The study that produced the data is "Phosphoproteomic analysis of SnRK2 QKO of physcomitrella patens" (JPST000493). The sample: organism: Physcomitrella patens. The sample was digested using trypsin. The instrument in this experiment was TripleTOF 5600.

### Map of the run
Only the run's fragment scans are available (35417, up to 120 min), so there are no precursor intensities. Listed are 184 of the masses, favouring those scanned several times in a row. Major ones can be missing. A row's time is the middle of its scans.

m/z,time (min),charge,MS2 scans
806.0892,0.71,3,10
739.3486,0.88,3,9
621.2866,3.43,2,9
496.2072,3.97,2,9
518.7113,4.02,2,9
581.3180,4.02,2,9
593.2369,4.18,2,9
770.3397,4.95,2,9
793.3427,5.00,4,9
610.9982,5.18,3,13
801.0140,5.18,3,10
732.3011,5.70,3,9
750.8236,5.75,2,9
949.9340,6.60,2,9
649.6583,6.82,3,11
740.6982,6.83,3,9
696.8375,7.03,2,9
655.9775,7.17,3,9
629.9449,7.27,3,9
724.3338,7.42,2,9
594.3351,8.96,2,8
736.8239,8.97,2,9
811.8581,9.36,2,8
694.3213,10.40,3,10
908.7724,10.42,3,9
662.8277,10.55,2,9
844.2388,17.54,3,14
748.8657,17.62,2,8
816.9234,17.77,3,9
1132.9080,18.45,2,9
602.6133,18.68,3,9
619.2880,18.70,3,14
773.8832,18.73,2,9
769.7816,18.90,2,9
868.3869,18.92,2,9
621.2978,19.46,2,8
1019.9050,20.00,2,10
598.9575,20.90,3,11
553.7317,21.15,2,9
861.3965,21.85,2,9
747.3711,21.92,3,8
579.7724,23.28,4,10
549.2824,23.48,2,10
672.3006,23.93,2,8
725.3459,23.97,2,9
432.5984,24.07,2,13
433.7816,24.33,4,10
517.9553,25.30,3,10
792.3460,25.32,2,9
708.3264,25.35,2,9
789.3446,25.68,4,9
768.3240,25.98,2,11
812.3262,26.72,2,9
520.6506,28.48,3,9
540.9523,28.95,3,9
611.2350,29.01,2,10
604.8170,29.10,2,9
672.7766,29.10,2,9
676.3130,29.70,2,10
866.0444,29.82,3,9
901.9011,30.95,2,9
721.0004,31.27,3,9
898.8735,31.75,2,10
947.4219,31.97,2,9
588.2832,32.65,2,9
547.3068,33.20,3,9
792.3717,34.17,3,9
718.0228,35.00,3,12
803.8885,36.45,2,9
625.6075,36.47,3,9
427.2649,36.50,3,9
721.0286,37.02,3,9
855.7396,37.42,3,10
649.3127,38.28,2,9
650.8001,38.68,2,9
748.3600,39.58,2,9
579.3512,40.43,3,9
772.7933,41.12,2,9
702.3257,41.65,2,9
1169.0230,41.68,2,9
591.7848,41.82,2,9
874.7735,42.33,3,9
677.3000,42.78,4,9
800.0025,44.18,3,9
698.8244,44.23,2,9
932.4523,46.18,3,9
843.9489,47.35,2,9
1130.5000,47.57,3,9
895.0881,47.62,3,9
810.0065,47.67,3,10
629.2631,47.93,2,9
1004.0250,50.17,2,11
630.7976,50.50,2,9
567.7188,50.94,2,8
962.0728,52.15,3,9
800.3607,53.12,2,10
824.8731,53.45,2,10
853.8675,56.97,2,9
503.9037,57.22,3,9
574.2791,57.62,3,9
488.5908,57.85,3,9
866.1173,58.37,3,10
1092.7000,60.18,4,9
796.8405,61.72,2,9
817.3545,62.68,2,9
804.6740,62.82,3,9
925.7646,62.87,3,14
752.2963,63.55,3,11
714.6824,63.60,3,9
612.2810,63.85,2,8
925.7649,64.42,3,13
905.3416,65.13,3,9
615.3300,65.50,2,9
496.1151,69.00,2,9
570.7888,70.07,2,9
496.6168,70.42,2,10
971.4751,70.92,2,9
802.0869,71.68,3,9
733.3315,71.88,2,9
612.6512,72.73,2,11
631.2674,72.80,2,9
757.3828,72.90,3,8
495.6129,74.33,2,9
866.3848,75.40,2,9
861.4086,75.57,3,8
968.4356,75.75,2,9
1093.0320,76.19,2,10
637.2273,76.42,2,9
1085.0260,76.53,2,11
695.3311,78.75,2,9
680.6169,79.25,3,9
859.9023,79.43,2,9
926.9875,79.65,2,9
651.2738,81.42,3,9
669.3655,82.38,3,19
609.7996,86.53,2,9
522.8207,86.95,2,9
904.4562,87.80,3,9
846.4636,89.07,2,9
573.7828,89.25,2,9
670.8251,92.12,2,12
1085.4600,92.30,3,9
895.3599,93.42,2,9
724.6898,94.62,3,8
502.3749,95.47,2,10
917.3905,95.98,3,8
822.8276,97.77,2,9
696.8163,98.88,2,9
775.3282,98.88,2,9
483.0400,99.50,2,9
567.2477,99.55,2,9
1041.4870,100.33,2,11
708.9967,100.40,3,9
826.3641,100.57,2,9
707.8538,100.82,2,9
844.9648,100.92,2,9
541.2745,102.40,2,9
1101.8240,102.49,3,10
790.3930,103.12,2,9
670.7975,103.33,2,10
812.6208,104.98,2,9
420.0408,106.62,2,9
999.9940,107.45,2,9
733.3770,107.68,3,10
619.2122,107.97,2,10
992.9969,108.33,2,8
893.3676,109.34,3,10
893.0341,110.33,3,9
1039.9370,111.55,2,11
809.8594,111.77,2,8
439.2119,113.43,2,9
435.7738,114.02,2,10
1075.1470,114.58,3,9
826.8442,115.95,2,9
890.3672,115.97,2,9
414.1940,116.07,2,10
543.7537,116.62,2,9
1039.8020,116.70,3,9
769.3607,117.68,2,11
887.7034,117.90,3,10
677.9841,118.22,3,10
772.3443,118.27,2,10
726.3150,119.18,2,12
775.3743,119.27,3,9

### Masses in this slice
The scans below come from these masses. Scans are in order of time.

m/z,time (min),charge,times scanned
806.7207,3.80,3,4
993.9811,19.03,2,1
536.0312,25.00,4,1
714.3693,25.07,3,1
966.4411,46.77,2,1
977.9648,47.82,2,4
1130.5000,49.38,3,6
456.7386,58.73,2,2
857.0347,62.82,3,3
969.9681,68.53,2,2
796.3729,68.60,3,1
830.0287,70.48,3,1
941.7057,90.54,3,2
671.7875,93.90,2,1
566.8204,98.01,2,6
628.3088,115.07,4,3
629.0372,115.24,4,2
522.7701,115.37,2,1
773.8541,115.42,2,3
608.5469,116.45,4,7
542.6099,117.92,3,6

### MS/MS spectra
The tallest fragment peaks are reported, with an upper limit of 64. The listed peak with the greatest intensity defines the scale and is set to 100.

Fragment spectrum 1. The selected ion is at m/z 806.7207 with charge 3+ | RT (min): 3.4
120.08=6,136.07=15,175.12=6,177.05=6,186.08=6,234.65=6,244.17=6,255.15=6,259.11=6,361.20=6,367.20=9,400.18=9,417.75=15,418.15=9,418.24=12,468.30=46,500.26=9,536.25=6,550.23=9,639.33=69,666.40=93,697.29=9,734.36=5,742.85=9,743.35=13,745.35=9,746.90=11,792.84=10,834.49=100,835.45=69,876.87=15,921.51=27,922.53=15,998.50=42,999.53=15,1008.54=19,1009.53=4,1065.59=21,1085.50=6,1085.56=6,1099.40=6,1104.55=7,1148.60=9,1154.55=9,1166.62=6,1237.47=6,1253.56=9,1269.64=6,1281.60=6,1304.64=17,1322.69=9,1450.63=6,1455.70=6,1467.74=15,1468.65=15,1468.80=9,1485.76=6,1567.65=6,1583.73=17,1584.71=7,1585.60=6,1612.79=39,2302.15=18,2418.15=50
Peak annotations:
y1 175.12
y4 468.30
y4 2+ 234.65
y6 666.40
y8 834.49
y8 2+ 417.75
y9 921.51
y10 1008.54
y11 1065.59
y12 1166.62
y15 1583.73
b6 639.33
b8 835.45
b9 998.50
b10 1085.56
b15 2+ 792.84
b17 2+ 876.87
y12-H2O 1148.60
y14-H3PO4 1322.69
y15-H3PO4 1485.76
b11-H3PO4 1154.55
b13-NH3 2+ 697.29
b15-NH3 1567.65
precursor 2418.15
int(PAPT) 367.20
Proposed sequence: RPSPSNPVYSS(ph)TGSSPAPTPPVR
Est. probability: 0.80
Alternative assignments: RPSPSNPVYS(ph)STGSSPAPTPPVR (0.10); RPSPSNPVYSST(ph)GSSPAPTPPVR (0.05)
The doubt is over which residue is modified.

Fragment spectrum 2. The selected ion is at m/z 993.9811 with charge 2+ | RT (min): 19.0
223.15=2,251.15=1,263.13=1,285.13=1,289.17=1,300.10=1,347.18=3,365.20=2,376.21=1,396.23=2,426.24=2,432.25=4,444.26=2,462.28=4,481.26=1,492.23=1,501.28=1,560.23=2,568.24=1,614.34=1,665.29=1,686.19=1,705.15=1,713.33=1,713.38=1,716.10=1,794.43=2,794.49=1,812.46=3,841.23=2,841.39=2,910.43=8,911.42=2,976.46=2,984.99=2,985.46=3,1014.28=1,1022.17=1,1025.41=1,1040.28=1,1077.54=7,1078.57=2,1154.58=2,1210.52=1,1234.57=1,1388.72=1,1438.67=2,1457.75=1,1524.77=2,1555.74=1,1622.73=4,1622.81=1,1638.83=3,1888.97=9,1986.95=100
Peak annotations:
y4 432.25
y8 910.43
y13 1438.67
b2 251.15
b10 1077.54
b13 1388.72
b14 1555.74
y6-H3PO4 614.34
y8-H3PO4 812.46
y11-H2O 1234.57
y15-H3PO4 1524.77
y16-H3PO4 1638.83
b3-H2O 347.18
b14-H3PO4 1457.75
a2 223.15
precursor-H2O 2+ 984.99
precursor-NH3 2+ 985.46
precursor 1986.95
Proposed sequence: HLNPSSVENVPTLS(ph)PTSK
Est. probability: 0.90

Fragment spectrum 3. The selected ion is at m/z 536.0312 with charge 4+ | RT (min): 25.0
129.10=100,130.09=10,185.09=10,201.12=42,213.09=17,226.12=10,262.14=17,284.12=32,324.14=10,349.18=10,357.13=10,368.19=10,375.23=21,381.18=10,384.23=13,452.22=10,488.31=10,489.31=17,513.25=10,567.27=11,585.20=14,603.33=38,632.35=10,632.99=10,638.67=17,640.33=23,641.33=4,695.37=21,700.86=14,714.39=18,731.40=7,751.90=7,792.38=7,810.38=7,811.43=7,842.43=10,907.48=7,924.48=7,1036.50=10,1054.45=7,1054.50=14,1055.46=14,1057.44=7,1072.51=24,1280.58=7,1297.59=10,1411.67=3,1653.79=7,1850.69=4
Peak annotations:
y2 262.14
y3 375.23
y4 488.31
y5 603.33
y6 731.40
y9 1072.51
y12 2+ 700.86
b6 640.33
b12 2+ 641.33
b15 1653.79
y1-H2O 129.10
y7-H2O 842.43
y9-H2O 1054.50
b9-NH3 924.48
a2 201.12
int(PGE) 284.12
Proposed sequence: DLKPGETSLKPDEQDLLDK
Est. probability: 0.99

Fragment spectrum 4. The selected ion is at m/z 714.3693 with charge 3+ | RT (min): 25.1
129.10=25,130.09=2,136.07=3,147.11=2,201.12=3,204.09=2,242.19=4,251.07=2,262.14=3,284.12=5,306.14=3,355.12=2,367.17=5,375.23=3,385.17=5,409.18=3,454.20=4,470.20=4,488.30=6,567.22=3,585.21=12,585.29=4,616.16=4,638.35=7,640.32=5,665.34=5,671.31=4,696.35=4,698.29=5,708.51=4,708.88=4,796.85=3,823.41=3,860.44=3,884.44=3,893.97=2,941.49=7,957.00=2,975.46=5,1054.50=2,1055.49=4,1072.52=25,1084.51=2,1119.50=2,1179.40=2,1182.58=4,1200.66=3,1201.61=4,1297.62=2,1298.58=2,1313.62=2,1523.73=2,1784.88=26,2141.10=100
Same neutral mass as scan 3, at another charge and at about the same time. Recurring here: scan 3's b6, y2, y3, y4 and y9.
Peak annotations:
y1 147.11
y2 262.14
y3 375.23
y4 488.30
y7 860.44
y8 975.46
y9 1072.52
y16 1784.88
y17 2+ 957.00
b6 640.32
b9 941.49
y1-H2O 129.10
y1-NH3 130.09
y9-H2O 1054.50
y9-NH3 1055.49
y10-H2O 1182.58
y16-NH3 2+ 884.44
a2 201.12
precursor 2141.10
int(PDEQD) 585.21
int(PDEQDL) 698.29
Proposed sequence: DLKPGETSLKPDEQDLLDK
Est. probability: 0.99

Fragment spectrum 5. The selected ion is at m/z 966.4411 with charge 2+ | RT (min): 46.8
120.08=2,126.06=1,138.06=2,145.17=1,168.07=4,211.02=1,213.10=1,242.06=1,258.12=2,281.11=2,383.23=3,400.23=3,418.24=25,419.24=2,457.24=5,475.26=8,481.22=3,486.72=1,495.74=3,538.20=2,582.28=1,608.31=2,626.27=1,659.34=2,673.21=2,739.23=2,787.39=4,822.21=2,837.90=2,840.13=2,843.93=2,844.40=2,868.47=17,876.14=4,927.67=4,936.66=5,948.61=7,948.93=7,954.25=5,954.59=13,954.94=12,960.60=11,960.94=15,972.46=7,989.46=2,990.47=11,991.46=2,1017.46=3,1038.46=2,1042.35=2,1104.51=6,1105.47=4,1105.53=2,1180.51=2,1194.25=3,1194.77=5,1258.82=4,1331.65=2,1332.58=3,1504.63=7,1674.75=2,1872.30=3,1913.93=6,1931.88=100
Peak annotations:
y5 659.34
y6 787.39
y8 1017.46
y11 1332.58
y13 1504.63
y15 1674.75
b2 258.12
Proposed sequence: WAGLGN(deam)DISDDQQDIQR
Est. probability: 0.65
Alternative assignments: other (0.35)

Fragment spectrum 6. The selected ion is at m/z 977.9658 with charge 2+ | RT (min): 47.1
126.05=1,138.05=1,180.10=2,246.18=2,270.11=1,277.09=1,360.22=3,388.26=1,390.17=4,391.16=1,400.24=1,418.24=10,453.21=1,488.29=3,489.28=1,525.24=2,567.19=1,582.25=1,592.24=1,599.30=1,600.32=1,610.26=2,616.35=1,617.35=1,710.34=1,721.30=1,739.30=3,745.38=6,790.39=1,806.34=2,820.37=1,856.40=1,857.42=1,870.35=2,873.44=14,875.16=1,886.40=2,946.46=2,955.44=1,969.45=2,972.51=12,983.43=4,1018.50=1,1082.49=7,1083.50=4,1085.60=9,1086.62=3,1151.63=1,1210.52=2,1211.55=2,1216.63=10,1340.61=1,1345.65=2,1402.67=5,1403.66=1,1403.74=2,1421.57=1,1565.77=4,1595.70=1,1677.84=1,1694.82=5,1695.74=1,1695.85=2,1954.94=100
Peak annotations:
y2 246.18
y3 360.22
y4 488.29
y6 745.38
y7 873.44
y8 972.51
y9 1085.60
y10 1216.63
y13 1565.77
y14 1694.82
b3 390.17
b5 610.26
b6 739.30
b7 870.35
b8 983.43
b9 1082.49
b13 1595.70
y5-NH3 599.30
b5-H2O 592.24
b7-CH4SO 806.34
b12-CH4SO 1403.66
precursor-NH3 2+ 969.45
precursor 1954.94
Proposed sequence: LM(ox)EYGEMLVQEQQNVK
Est. probability: 0.99

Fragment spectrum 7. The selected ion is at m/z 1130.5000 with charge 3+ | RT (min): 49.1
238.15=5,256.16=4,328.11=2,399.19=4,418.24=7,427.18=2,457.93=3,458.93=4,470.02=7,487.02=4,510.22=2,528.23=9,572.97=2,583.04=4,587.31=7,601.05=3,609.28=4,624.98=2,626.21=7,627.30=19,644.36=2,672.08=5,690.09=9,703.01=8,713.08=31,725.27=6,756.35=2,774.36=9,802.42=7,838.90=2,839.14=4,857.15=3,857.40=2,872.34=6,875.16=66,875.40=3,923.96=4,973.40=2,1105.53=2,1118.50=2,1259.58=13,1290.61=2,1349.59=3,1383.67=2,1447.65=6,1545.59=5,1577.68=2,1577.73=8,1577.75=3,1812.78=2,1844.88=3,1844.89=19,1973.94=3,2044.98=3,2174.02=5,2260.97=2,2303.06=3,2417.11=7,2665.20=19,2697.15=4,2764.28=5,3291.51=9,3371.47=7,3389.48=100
Peak annotations:
y5 587.31
y7 802.42
y10 1105.53
y12 1290.61
y15 1577.73
y16 2+ 838.90
y18 1844.89
y19 1973.94
y20 2044.98
y21 2174.02
y22 2303.06
y23 2417.11
y24 2+ 1259.58
y25 2665.20
y26 2764.28
b5 626.21
b6 725.27
b7 872.34
b8 973.40
b13 1545.59
b16 1812.78
b4-H3PO4 399.19
b5-H3PO4 528.23
b6-H3PO4 627.30
b7-H3PO4 774.36
b8-H3PO4 875.40
b10-H3PO4 1118.50
b13-H3PO4 1447.65
precursor 3389.48
int(EAEP) 427.18
Proposed sequence: S(ph)LSEEVFTNEEAEPAVGTENASTDSKPDEVK
Est. probability: 0.70
Alternative assignments: SLS(ph)EEVFTNEEAEPAVGTENASTDSKPDEVK (0.25)
The doubt is over which residue is modified.

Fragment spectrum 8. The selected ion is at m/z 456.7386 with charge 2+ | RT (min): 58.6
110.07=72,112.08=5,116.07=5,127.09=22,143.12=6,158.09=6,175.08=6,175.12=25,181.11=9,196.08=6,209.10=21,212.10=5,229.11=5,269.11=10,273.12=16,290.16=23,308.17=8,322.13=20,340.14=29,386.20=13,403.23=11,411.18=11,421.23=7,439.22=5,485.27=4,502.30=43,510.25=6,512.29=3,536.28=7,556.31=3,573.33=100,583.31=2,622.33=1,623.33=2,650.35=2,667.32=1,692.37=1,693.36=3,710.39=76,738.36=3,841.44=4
Peak annotations:
y1 175.12
y3 403.23
y4 502.30
y5 573.33
y6 710.39
y7 841.44
b3 340.14
b4 411.18
b5 510.25
b6 623.33
b7 738.36
y1-NH3 158.09
y2-NH3 273.12
y3-NH3 386.20
y4-NH3 485.27
y5-NH3 556.31
y6-NH3 693.36
b3-H2O 322.13
int(HA-CO) 181.11
int(HA) 209.10
int(MH) 269.11
int(HAV) 308.17
imm H 110.07
Proposed sequence: AMHAVLDR
Est. probability: 0.50
Alternative assignments: AMHAVIDR (0.50)
The I/L forms fit the peaks equally well.

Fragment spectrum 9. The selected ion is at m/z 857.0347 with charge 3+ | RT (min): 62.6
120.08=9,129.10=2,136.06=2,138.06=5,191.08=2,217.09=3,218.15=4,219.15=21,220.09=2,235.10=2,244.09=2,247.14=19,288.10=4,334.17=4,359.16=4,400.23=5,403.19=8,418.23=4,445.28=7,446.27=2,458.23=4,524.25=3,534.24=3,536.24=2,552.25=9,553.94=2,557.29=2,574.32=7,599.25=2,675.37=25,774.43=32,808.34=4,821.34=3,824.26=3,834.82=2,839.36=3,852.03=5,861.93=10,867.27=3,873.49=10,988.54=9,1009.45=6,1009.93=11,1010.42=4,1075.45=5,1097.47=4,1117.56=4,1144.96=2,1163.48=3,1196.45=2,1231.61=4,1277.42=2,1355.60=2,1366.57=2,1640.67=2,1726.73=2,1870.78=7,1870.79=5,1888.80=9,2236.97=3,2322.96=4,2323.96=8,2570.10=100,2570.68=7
Peak annotations:
y2 218.15
y4 445.28
y5 574.32
y6 675.37
y7 774.43
y8 873.49
y9 988.54
y10 1117.56
y11 1231.61
y13 1726.73
y15 1870.78
y16 2+ 1009.45
y19 2322.96
b2 247.14
b3 334.17
b5 552.25
y1-H2O 129.10
y5-NH3 557.29
b4-H2O 403.19
b5-H2O 534.24
a2 219.15
int(TEQ) 359.16
int(VTEQ) 458.23
imm F 120.08
y19 iso1 2323.96
Proposed sequence: VFSSMFGSSC(gsh)NEDVVTEQVAK
Est. probability: 0.85
Alternative assignments: other (0.15)

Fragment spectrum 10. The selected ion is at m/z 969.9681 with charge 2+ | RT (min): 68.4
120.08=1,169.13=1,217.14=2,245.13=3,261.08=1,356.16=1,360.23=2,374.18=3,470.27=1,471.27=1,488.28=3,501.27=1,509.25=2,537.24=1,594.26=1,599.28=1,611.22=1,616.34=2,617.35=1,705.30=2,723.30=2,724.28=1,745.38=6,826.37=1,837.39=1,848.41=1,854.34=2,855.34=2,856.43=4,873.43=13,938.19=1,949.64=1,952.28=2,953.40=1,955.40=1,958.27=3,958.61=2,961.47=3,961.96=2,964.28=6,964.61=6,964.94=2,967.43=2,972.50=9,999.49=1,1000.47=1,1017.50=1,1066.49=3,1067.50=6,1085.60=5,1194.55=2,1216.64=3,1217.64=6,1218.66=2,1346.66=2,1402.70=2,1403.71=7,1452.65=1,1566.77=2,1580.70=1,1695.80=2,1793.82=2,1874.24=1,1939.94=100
Against scan 6, the neutral mass is about 16.00 Da lighter. The peaks in common include scan 6's y3, y4, y6, y7, y8, y9 and y10. Shifted by that mass: scan 6's b3 to 374.18, b5 to 594.26, b6 to 723.30, b7 to 854.34, b8 to 967.43.
Peak annotations:
y3 360.23
y4 488.28
y5 616.34
y6 745.38
y7 873.43
y8 972.50
y9 1085.60
y10 1216.64
y12 1402.70
b2 245.13
b3 374.18
b4 537.24
b5 594.26
b6 723.30
b7 854.34
b8 967.43
b9 1066.49
b10 1194.55
y4-H2O 470.27
y7-NH3 856.43
b6-H2O 705.30
a2 217.14
a4 509.25
precursor-NH3 2+ 961.47
Proposed sequence: LMEYGEMLVQEQQNVK
Est. probability: 0.99

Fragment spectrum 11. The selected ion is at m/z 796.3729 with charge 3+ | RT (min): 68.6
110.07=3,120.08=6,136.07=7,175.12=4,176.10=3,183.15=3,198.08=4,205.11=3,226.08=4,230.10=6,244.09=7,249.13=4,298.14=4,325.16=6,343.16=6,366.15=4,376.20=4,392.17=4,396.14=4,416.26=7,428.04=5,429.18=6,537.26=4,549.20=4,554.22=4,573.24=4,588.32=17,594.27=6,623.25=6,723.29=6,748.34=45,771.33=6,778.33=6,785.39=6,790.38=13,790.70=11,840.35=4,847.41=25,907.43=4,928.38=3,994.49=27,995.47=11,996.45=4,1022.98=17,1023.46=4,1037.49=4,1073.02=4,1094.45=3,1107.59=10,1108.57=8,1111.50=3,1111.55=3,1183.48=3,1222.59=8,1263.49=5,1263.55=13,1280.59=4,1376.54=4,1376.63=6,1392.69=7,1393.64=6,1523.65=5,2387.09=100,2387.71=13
Peak annotations:
y1 175.12
y3 416.26
y5 588.32
y6 748.34
y7 847.41
y8 994.49
y10 1222.59
y12 1392.69
y18 2+ 1022.98
b2 244.09
b3 343.16
b13 1393.64
b2-H2O 226.08
b3-H2O 325.16
b8-H2O 840.35
b12-NH3 1263.55
b13-NH3 1376.63
b14-NH3 1523.65
precursor-H2O 3+ 790.38
precursor-NH3 3+ 790.70
int(GNHG) 366.15
int(QEGN) 429.18
imm H 110.07
Proposed sequence: QDVSQEGNHGLDIFVC(cam)GDQIR
Est. probability: 0.99

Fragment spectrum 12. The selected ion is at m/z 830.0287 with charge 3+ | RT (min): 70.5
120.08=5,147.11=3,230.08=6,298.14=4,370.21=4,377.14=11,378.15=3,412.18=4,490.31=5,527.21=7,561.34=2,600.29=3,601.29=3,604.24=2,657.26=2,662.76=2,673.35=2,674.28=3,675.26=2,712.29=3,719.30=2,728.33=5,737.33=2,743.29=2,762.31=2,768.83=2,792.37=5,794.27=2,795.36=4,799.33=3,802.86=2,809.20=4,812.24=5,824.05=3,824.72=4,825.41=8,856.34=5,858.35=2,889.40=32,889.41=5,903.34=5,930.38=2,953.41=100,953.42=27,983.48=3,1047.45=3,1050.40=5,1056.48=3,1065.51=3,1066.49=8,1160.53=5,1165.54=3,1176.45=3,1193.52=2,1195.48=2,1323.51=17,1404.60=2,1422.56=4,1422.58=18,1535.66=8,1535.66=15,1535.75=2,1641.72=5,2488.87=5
Peak annotations:
y1 147.11
y7 799.33
y8 856.34
y9 953.41
y10 1066.49
y11 1165.54
y20 2+ 1056.48
b2 230.08
b3 377.14
b6 674.28
b8 903.34
b9 1050.40
b12 1323.51
b13 1422.58
b14 1535.66
y9-CH4SO 889.41
y20-H2O 2+ 1047.45
b6-NH3 657.26
b11-H2O 1176.45
b13-H2O 1404.60
int(PEAN) 412.18
imm F 120.08
Proposed sequence: NDFPEANDFGSEVIPGATEM(ox)GM(ox)K
Est. probability: 0.99

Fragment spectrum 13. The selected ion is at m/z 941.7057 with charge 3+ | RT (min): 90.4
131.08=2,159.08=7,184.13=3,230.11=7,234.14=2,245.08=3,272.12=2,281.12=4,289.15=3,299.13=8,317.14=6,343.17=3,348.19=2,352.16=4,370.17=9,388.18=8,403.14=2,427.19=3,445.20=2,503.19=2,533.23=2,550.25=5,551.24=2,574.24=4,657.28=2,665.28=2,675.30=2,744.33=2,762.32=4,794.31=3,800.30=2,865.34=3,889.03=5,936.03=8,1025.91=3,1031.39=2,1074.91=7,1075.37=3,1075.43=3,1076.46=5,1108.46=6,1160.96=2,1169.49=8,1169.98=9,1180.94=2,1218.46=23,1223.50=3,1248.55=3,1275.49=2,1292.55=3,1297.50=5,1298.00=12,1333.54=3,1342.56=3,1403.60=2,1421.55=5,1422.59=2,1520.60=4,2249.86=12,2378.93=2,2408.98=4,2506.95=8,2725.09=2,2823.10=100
Peak annotations:
y2 234.14
y3 348.19
y5 550.25
y6 665.28
y7 794.31
y10 1108.46
y11 1223.50
y18 2+ 1031.39
y19 2+ 1074.91
y20 2249.86
y21 2378.93
y22 2+ 1218.46
y23 2506.95
y24 2+ 1297.50
b2 159.08
b3 230.11
b4 317.14
b5 388.18
b6 445.20
b7 574.24
b8 675.30
b9 762.32
b23 2+ 1180.94
y5-NH3 533.23
y13-H3PO4 1421.55
y15-NH3 2+ 865.34
y19-H3PO4 2+ 1025.91
y20-H3PO4 2+ 1076.46
y22-H3PO4 2+ 1169.49
y23-H3PO4 2408.98
b4-H2O 299.13
b5-H2O 370.17
b6-H2O 427.19
b8-H2O 657.28
b9-H2O 744.33
a2 131.08
precursor-NH3 3+ 936.03
precursor 2823.10
int(DE) 245.08
y24 2+ iso1 1298.00
Proposed sequence: SAASAGETSDEAQVES(ph)DGEKEDSDNSK
Est. probability: 0.95

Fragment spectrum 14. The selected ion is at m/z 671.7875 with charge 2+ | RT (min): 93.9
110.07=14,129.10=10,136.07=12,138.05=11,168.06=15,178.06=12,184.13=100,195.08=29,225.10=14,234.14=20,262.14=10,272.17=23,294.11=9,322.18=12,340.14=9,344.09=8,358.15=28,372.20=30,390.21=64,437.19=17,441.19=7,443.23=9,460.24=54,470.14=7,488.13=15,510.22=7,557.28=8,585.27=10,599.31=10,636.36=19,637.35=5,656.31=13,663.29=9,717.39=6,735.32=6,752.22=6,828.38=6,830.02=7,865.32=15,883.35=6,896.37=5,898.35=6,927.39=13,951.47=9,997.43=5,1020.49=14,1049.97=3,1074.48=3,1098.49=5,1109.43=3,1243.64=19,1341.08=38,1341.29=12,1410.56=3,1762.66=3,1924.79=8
Peak annotations:
y2 234.14
y4 460.24
y7 717.39
y9 951.47
b8 883.35
b10 1109.43
y1-H2O 129.10
y10-H3PO4 1020.49
b3-H3PO4 294.11
b4-H3PO4 441.19
b8-H2O 865.32
b11-H3PO4 1098.49
imm H 110.07
Proposed sequence: SHS(ph)FSGSIPESK
Est. probability: 0.95

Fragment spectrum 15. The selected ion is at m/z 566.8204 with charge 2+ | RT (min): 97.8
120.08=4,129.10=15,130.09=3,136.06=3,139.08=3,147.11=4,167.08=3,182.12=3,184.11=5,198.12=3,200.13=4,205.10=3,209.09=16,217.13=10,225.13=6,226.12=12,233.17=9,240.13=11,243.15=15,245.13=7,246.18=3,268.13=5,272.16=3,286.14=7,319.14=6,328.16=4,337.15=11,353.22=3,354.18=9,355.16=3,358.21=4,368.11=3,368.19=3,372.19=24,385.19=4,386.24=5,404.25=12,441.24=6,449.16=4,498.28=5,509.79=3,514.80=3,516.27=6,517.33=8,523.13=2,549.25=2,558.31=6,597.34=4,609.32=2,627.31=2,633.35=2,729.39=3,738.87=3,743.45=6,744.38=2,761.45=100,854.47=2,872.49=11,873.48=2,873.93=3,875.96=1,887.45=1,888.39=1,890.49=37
Peak annotations:
y1 147.11
y2 246.18
y4 404.25
y5 517.33
y7 761.45
y8 890.49
y9 2+ 509.79
b2 243.15
b3 372.19
b6 729.39
b8 887.45
y1-H2O 129.10
y1-NH3 130.09
y4-H2O 386.24
y7-H2O 743.45
y8-H2O 872.49
y8-NH3 873.48
b2-H2O 225.13
b2-NH3 226.12
b3-H2O 354.18
b3-NH3 355.16
precursor-NH3 2+ 558.31
int(PF-CO) 217.13
int(PF) 245.13
int(IGT) 272.16
imm F 120.08
Proposed sequence: NKEPFIGTVK
Est. probability: 0.99

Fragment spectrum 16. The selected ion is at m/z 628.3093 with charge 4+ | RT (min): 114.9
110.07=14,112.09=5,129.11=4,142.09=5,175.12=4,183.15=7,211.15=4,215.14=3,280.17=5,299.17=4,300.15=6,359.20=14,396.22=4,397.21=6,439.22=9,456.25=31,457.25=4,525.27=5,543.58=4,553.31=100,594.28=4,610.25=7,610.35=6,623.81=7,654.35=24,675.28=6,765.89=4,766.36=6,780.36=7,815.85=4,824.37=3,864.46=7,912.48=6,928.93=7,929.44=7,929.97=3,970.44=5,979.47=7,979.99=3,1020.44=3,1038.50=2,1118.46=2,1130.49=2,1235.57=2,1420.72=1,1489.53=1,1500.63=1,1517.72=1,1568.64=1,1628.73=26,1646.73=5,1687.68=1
Peak annotations:
y1 175.12
y3 359.20
y4 456.25
y5 553.31
y6 654.35
b12 2+ 675.28
b14 2+ 780.36
b15 1646.73
b17 2+ 928.93
b18 2+ 979.47
y4-NH3 439.22
b15-H2O 1628.73
b18-H2O 2+ 970.44
precursor-H2O 4+ 623.81
imm H 110.07
Proposed sequence: RRSPDSTGTHSS(ph)PLSPLTPPPSR
Est. probability: 0.30
Alternative assignments: RRS(ph)PDSTGTHSSPLSPLTPPPSR (0.25); RRSPDSTGTHS(ph)SPLSPLTPPPSR (0.10); RRSPDS(ph)TGTHSSPLSPLTPPPSR (0.05); other (0.30)
The doubt is over which residue is modified.

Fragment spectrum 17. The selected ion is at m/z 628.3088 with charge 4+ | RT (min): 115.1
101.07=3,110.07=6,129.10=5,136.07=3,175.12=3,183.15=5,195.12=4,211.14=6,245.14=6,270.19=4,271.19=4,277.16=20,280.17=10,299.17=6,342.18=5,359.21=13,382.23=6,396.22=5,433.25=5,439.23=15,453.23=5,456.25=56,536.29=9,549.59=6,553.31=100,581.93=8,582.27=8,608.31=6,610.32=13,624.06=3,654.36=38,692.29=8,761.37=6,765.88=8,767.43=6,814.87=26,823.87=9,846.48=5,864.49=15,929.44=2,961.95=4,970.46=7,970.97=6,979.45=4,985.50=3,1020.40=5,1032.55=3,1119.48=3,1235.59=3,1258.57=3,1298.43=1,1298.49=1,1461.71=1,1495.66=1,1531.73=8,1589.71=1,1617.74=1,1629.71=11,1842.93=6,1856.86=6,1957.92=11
Peak annotations:
y1 175.12
y3 359.21
y4 456.25
y5 553.31
y5 2+ 277.16
y6 654.36
y7 767.43
y8 864.49
b5 692.29
b15 2+ 823.87
b15 3+ 549.59
b16 3+ 581.93
b17 1856.86
b18 1957.92
b18 2+ 979.45
y3-NH3 342.18
y4-NH3 439.23
y5-NH3 536.29
y8-H2O 846.48
b3-H3PO4 382.23
b14-H3PO4 1461.71
b15-NH3 1629.71
b15-H2O 2+ 814.87
b18-H2O 2+ 970.46
precursor-NH3 4+ 624.06
int(PL-CO) 183.15
int(PL) 211.14
imm H 110.07
Proposed sequence: RRS(ph)PDSTGTHSSPLSPLTPPPSR
Est. probability: 0.75
Alternative assignments: RRSPDSTGTHSS(ph)PLSPLTPPPSR (0.05); other (0.20)
The doubt is over which residue is modified.

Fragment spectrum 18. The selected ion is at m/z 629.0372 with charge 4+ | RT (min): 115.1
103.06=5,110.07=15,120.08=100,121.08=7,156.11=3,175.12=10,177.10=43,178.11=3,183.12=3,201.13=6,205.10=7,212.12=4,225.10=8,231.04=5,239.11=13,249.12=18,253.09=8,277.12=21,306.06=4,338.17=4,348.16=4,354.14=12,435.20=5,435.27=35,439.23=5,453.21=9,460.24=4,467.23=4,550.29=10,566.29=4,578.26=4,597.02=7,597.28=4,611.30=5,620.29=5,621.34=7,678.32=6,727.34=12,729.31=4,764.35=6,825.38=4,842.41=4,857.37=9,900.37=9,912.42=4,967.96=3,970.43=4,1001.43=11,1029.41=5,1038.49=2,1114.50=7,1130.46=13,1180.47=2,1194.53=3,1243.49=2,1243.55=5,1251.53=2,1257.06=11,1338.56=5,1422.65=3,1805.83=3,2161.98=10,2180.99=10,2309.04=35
Peak annotations:
y1 175.12
y3 435.27
y4 550.29
y5 621.34
y6 1029.41
y7 1130.46
y8 1243.55
y15 3+ 678.32
y16 2161.98
y17 2309.04
b2 205.10
a2 177.10
precursor 2+ 1257.06
int(SH) 225.10
int(TH) 239.11
int(FE-CO) 249.12
int(HD) 253.09
int(FE) 277.12
int(THD) 354.14
int(SHLT) 439.23
int(VTHD) 453.21
int(EVTH) 467.23
imm H 110.07
imm F 120.08
Proposed sequence: GFFEVTHDISHLTC(gsh)ADFLR
Est. probability: 0.90

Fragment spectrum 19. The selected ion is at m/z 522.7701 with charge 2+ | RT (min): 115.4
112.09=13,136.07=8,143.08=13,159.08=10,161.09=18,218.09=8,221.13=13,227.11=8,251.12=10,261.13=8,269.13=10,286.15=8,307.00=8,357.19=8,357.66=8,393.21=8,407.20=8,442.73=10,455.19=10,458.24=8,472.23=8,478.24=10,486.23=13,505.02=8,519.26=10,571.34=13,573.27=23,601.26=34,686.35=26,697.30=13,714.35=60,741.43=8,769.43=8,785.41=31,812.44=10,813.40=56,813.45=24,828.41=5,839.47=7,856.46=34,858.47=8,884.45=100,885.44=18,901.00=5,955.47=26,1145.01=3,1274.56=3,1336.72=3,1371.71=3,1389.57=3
Peak annotations:
y2 161.09
y8 858.47
b5 601.26
b6 714.35
b7 813.40
b7 2+ 407.20
b8 884.45
b8 2+ 442.73
b9 955.47
b9 2+ 478.24
y2-H2O 143.08
b4-NH3 455.19
b6-NH3 697.30
a6 686.35
a7 785.41
a8 856.46
int(ER) 286.15
int(AER) 357.19
int(AERE) 486.23
Proposed sequence: DAEREIVAAA
Est. probability: 0.99

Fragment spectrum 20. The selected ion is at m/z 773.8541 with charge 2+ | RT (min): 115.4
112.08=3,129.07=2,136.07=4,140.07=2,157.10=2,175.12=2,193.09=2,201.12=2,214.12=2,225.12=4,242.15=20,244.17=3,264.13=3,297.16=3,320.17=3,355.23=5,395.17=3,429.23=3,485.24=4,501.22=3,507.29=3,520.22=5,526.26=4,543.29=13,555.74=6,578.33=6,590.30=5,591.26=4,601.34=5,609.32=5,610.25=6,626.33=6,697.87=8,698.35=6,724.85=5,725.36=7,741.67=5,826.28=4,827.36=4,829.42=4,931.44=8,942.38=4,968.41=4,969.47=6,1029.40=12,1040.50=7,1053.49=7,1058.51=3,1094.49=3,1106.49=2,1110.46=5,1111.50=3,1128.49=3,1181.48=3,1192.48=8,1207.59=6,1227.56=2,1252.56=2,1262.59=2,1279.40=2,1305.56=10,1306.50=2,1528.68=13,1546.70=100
Peak annotations:
y5 543.29
y8 942.38
y9 1029.40
y10 1192.48
y11 1305.56
b2 242.15
y5-NH3 526.26
y6-H3PO4 626.33
y9-H3PO4 931.44
y10-H3PO4 1094.49
y11-H3PO4 1207.59
b2-NH3 225.12
precursor-H3PO4 2+ 724.85
precursor 1546.70
Proposed sequence: IQLYSM(ox)AT(ph)PNGQK
Est. probability: 0.99

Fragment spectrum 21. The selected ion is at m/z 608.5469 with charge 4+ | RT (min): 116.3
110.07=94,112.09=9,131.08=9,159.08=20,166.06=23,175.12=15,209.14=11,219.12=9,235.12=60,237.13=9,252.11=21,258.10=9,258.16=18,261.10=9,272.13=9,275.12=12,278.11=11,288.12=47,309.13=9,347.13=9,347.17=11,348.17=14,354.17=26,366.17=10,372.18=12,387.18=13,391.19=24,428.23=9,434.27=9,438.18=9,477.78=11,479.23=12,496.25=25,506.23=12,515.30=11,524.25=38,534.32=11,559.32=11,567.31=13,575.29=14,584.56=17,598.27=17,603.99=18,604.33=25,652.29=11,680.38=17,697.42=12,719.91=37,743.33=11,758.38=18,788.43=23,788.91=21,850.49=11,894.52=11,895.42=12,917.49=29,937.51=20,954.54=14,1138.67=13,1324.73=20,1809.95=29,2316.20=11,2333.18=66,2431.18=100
Peak annotations:
y1 175.12
y4 515.30
y4 2+ 258.16
y20 3+ 758.38
b2 159.08
b3 288.12
b4 387.18
b5 524.25
b8 895.42
b11 2+ 598.27
y6-H3PO4 697.42
y9-H3PO4 954.54
y9-H3PO4 2+ 477.78
y10-H3PO4 2+ 534.32
y11-H3PO4 1138.67
y13-H3PO4 1324.73
y15-H3PO4 2+ 788.43
y17-H3PO4 1809.95
b5-H2O 506.23
a2 131.08
a5 496.25
precursor 2431.18
int(HNG) 309.13
int(HPH) 372.18
imm H 110.07
imm R-NH3 112.09
Proposed sequence: TGEVHPHHNGEALSGILS(ph)PSRR
Est. probability: 0.70
Alternative assignments: TGEVHPHHNGEALS(ph)GILSPSRR (0.25)
The doubt is over which residue is modified.

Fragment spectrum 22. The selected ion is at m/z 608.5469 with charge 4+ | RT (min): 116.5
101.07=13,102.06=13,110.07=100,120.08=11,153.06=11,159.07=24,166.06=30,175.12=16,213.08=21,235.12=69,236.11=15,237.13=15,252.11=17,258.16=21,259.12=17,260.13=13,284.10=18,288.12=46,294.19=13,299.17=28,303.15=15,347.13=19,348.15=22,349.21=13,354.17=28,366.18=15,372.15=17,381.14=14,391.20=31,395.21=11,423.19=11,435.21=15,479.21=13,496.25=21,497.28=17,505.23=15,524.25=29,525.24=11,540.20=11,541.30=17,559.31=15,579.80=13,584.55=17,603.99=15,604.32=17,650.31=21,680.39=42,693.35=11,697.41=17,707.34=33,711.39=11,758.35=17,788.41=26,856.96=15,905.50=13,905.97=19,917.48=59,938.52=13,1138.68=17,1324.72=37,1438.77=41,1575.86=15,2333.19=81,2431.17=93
Peak annotations:
y1 175.12
y4 2+ 258.16
b2 159.07
b3 288.12
b5 524.25
b7 758.35
b9 2+ 505.23
y6-H3PO4 697.41
y6-H3PO4 2+ 349.21
y11-H3PO4 1138.68
y13-H3PO4 1324.72
y14-H3PO4 1438.77
y15-H3PO4 1575.86
y15-H3PO4 2+ 788.41
y16-H3PO4 2+ 856.96
b10-NH3 2+ 525.24
a3 260.13
a5 496.25
precursor 2431.17
int(EVH) 366.18
int(NGEA) 372.15
imm H 110.07
Proposed sequence: TGEVHPHHNGEALSGILS(ph)PSRR
Est. probability: 0.90
Alternative assignments: TGEVHPHHNGEALS(ph)GILSPSRR (0.05)
The doubt is over which residue is modified.

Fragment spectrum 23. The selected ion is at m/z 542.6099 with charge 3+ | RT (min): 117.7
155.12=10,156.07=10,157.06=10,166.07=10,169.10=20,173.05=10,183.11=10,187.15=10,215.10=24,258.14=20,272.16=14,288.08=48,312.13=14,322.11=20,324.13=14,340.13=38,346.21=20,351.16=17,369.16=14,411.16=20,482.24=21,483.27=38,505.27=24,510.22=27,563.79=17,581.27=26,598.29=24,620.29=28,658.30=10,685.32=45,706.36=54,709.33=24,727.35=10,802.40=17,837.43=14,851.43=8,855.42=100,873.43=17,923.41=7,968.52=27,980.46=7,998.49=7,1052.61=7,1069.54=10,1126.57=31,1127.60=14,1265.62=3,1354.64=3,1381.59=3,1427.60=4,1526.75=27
Peak annotations:
y3 346.21
y4 483.27
y5 598.29
y6 685.32
y8 855.42
y9 968.52
y10 1069.54
y11 1126.57
y11 2+ 563.79
y14 2+ 706.36
y15 1526.75
b2 215.10
b7 658.30
y2-NH3 258.14
y5-NH3 581.27
y8-H2O 837.43
int(DG) 173.05
int(IGT) 272.16
int(DGD) 288.08
int(SDH-H2O) 322.11
int(DHA) 324.13
int(SDH) 340.13
Proposed sequence: VDGDIGTIGISDHAQK
Est. probability: 0.99

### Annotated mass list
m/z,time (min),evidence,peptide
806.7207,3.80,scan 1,RPSPSNPVYSS(ph)TGSSPAPTPPVR (site uncertain)
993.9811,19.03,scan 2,HLNPSSVENVPTLS(ph)PTSK
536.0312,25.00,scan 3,DLKPGETSLKPDEQDLLDK
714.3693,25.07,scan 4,DLKPGETSLKPDEQDLLDK
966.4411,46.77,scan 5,WAGLGN(deam)DISDDQQDIQR (uncertain)
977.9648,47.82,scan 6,LM(ox)EYGEMLVQEQQNVK
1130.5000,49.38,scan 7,S(ph)LSEEVFTNEEAEPAVGTENASTDSKPDEVK (site uncertain)
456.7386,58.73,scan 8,AMHAVLDR (I or L uncertain)
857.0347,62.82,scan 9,VFSSMFGSSC(gsh)NEDVVTEQVAK
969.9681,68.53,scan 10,LMEYGEMLVQEQQNVK
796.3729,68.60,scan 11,QDVSQEGNHGLDIFVC(cam)GDQIR
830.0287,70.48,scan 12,NDFPEANDFGSEVIPGATEM(ox)GM(ox)K
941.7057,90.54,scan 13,SAASAGETSDEAQVES(ph)DGEKEDSDNSK
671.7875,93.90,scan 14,SHS(ph)FSGSIPESK
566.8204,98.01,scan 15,NKEPFIGTVK
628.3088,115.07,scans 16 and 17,RRS(ph)PDSTGTHSSPLSPLTPPPSR (uncertain)
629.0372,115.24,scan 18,GFFEVTHDISHLTC(gsh)ADFLR
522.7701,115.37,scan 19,DAEREIVAAA
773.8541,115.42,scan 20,IQLYSM(ox)AT(ph)PNGQK
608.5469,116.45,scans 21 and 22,TGEVHPHHNGEALSGILS(ph)PSRR (site uncertain)
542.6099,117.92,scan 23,VDGDIGTIGISDHAQK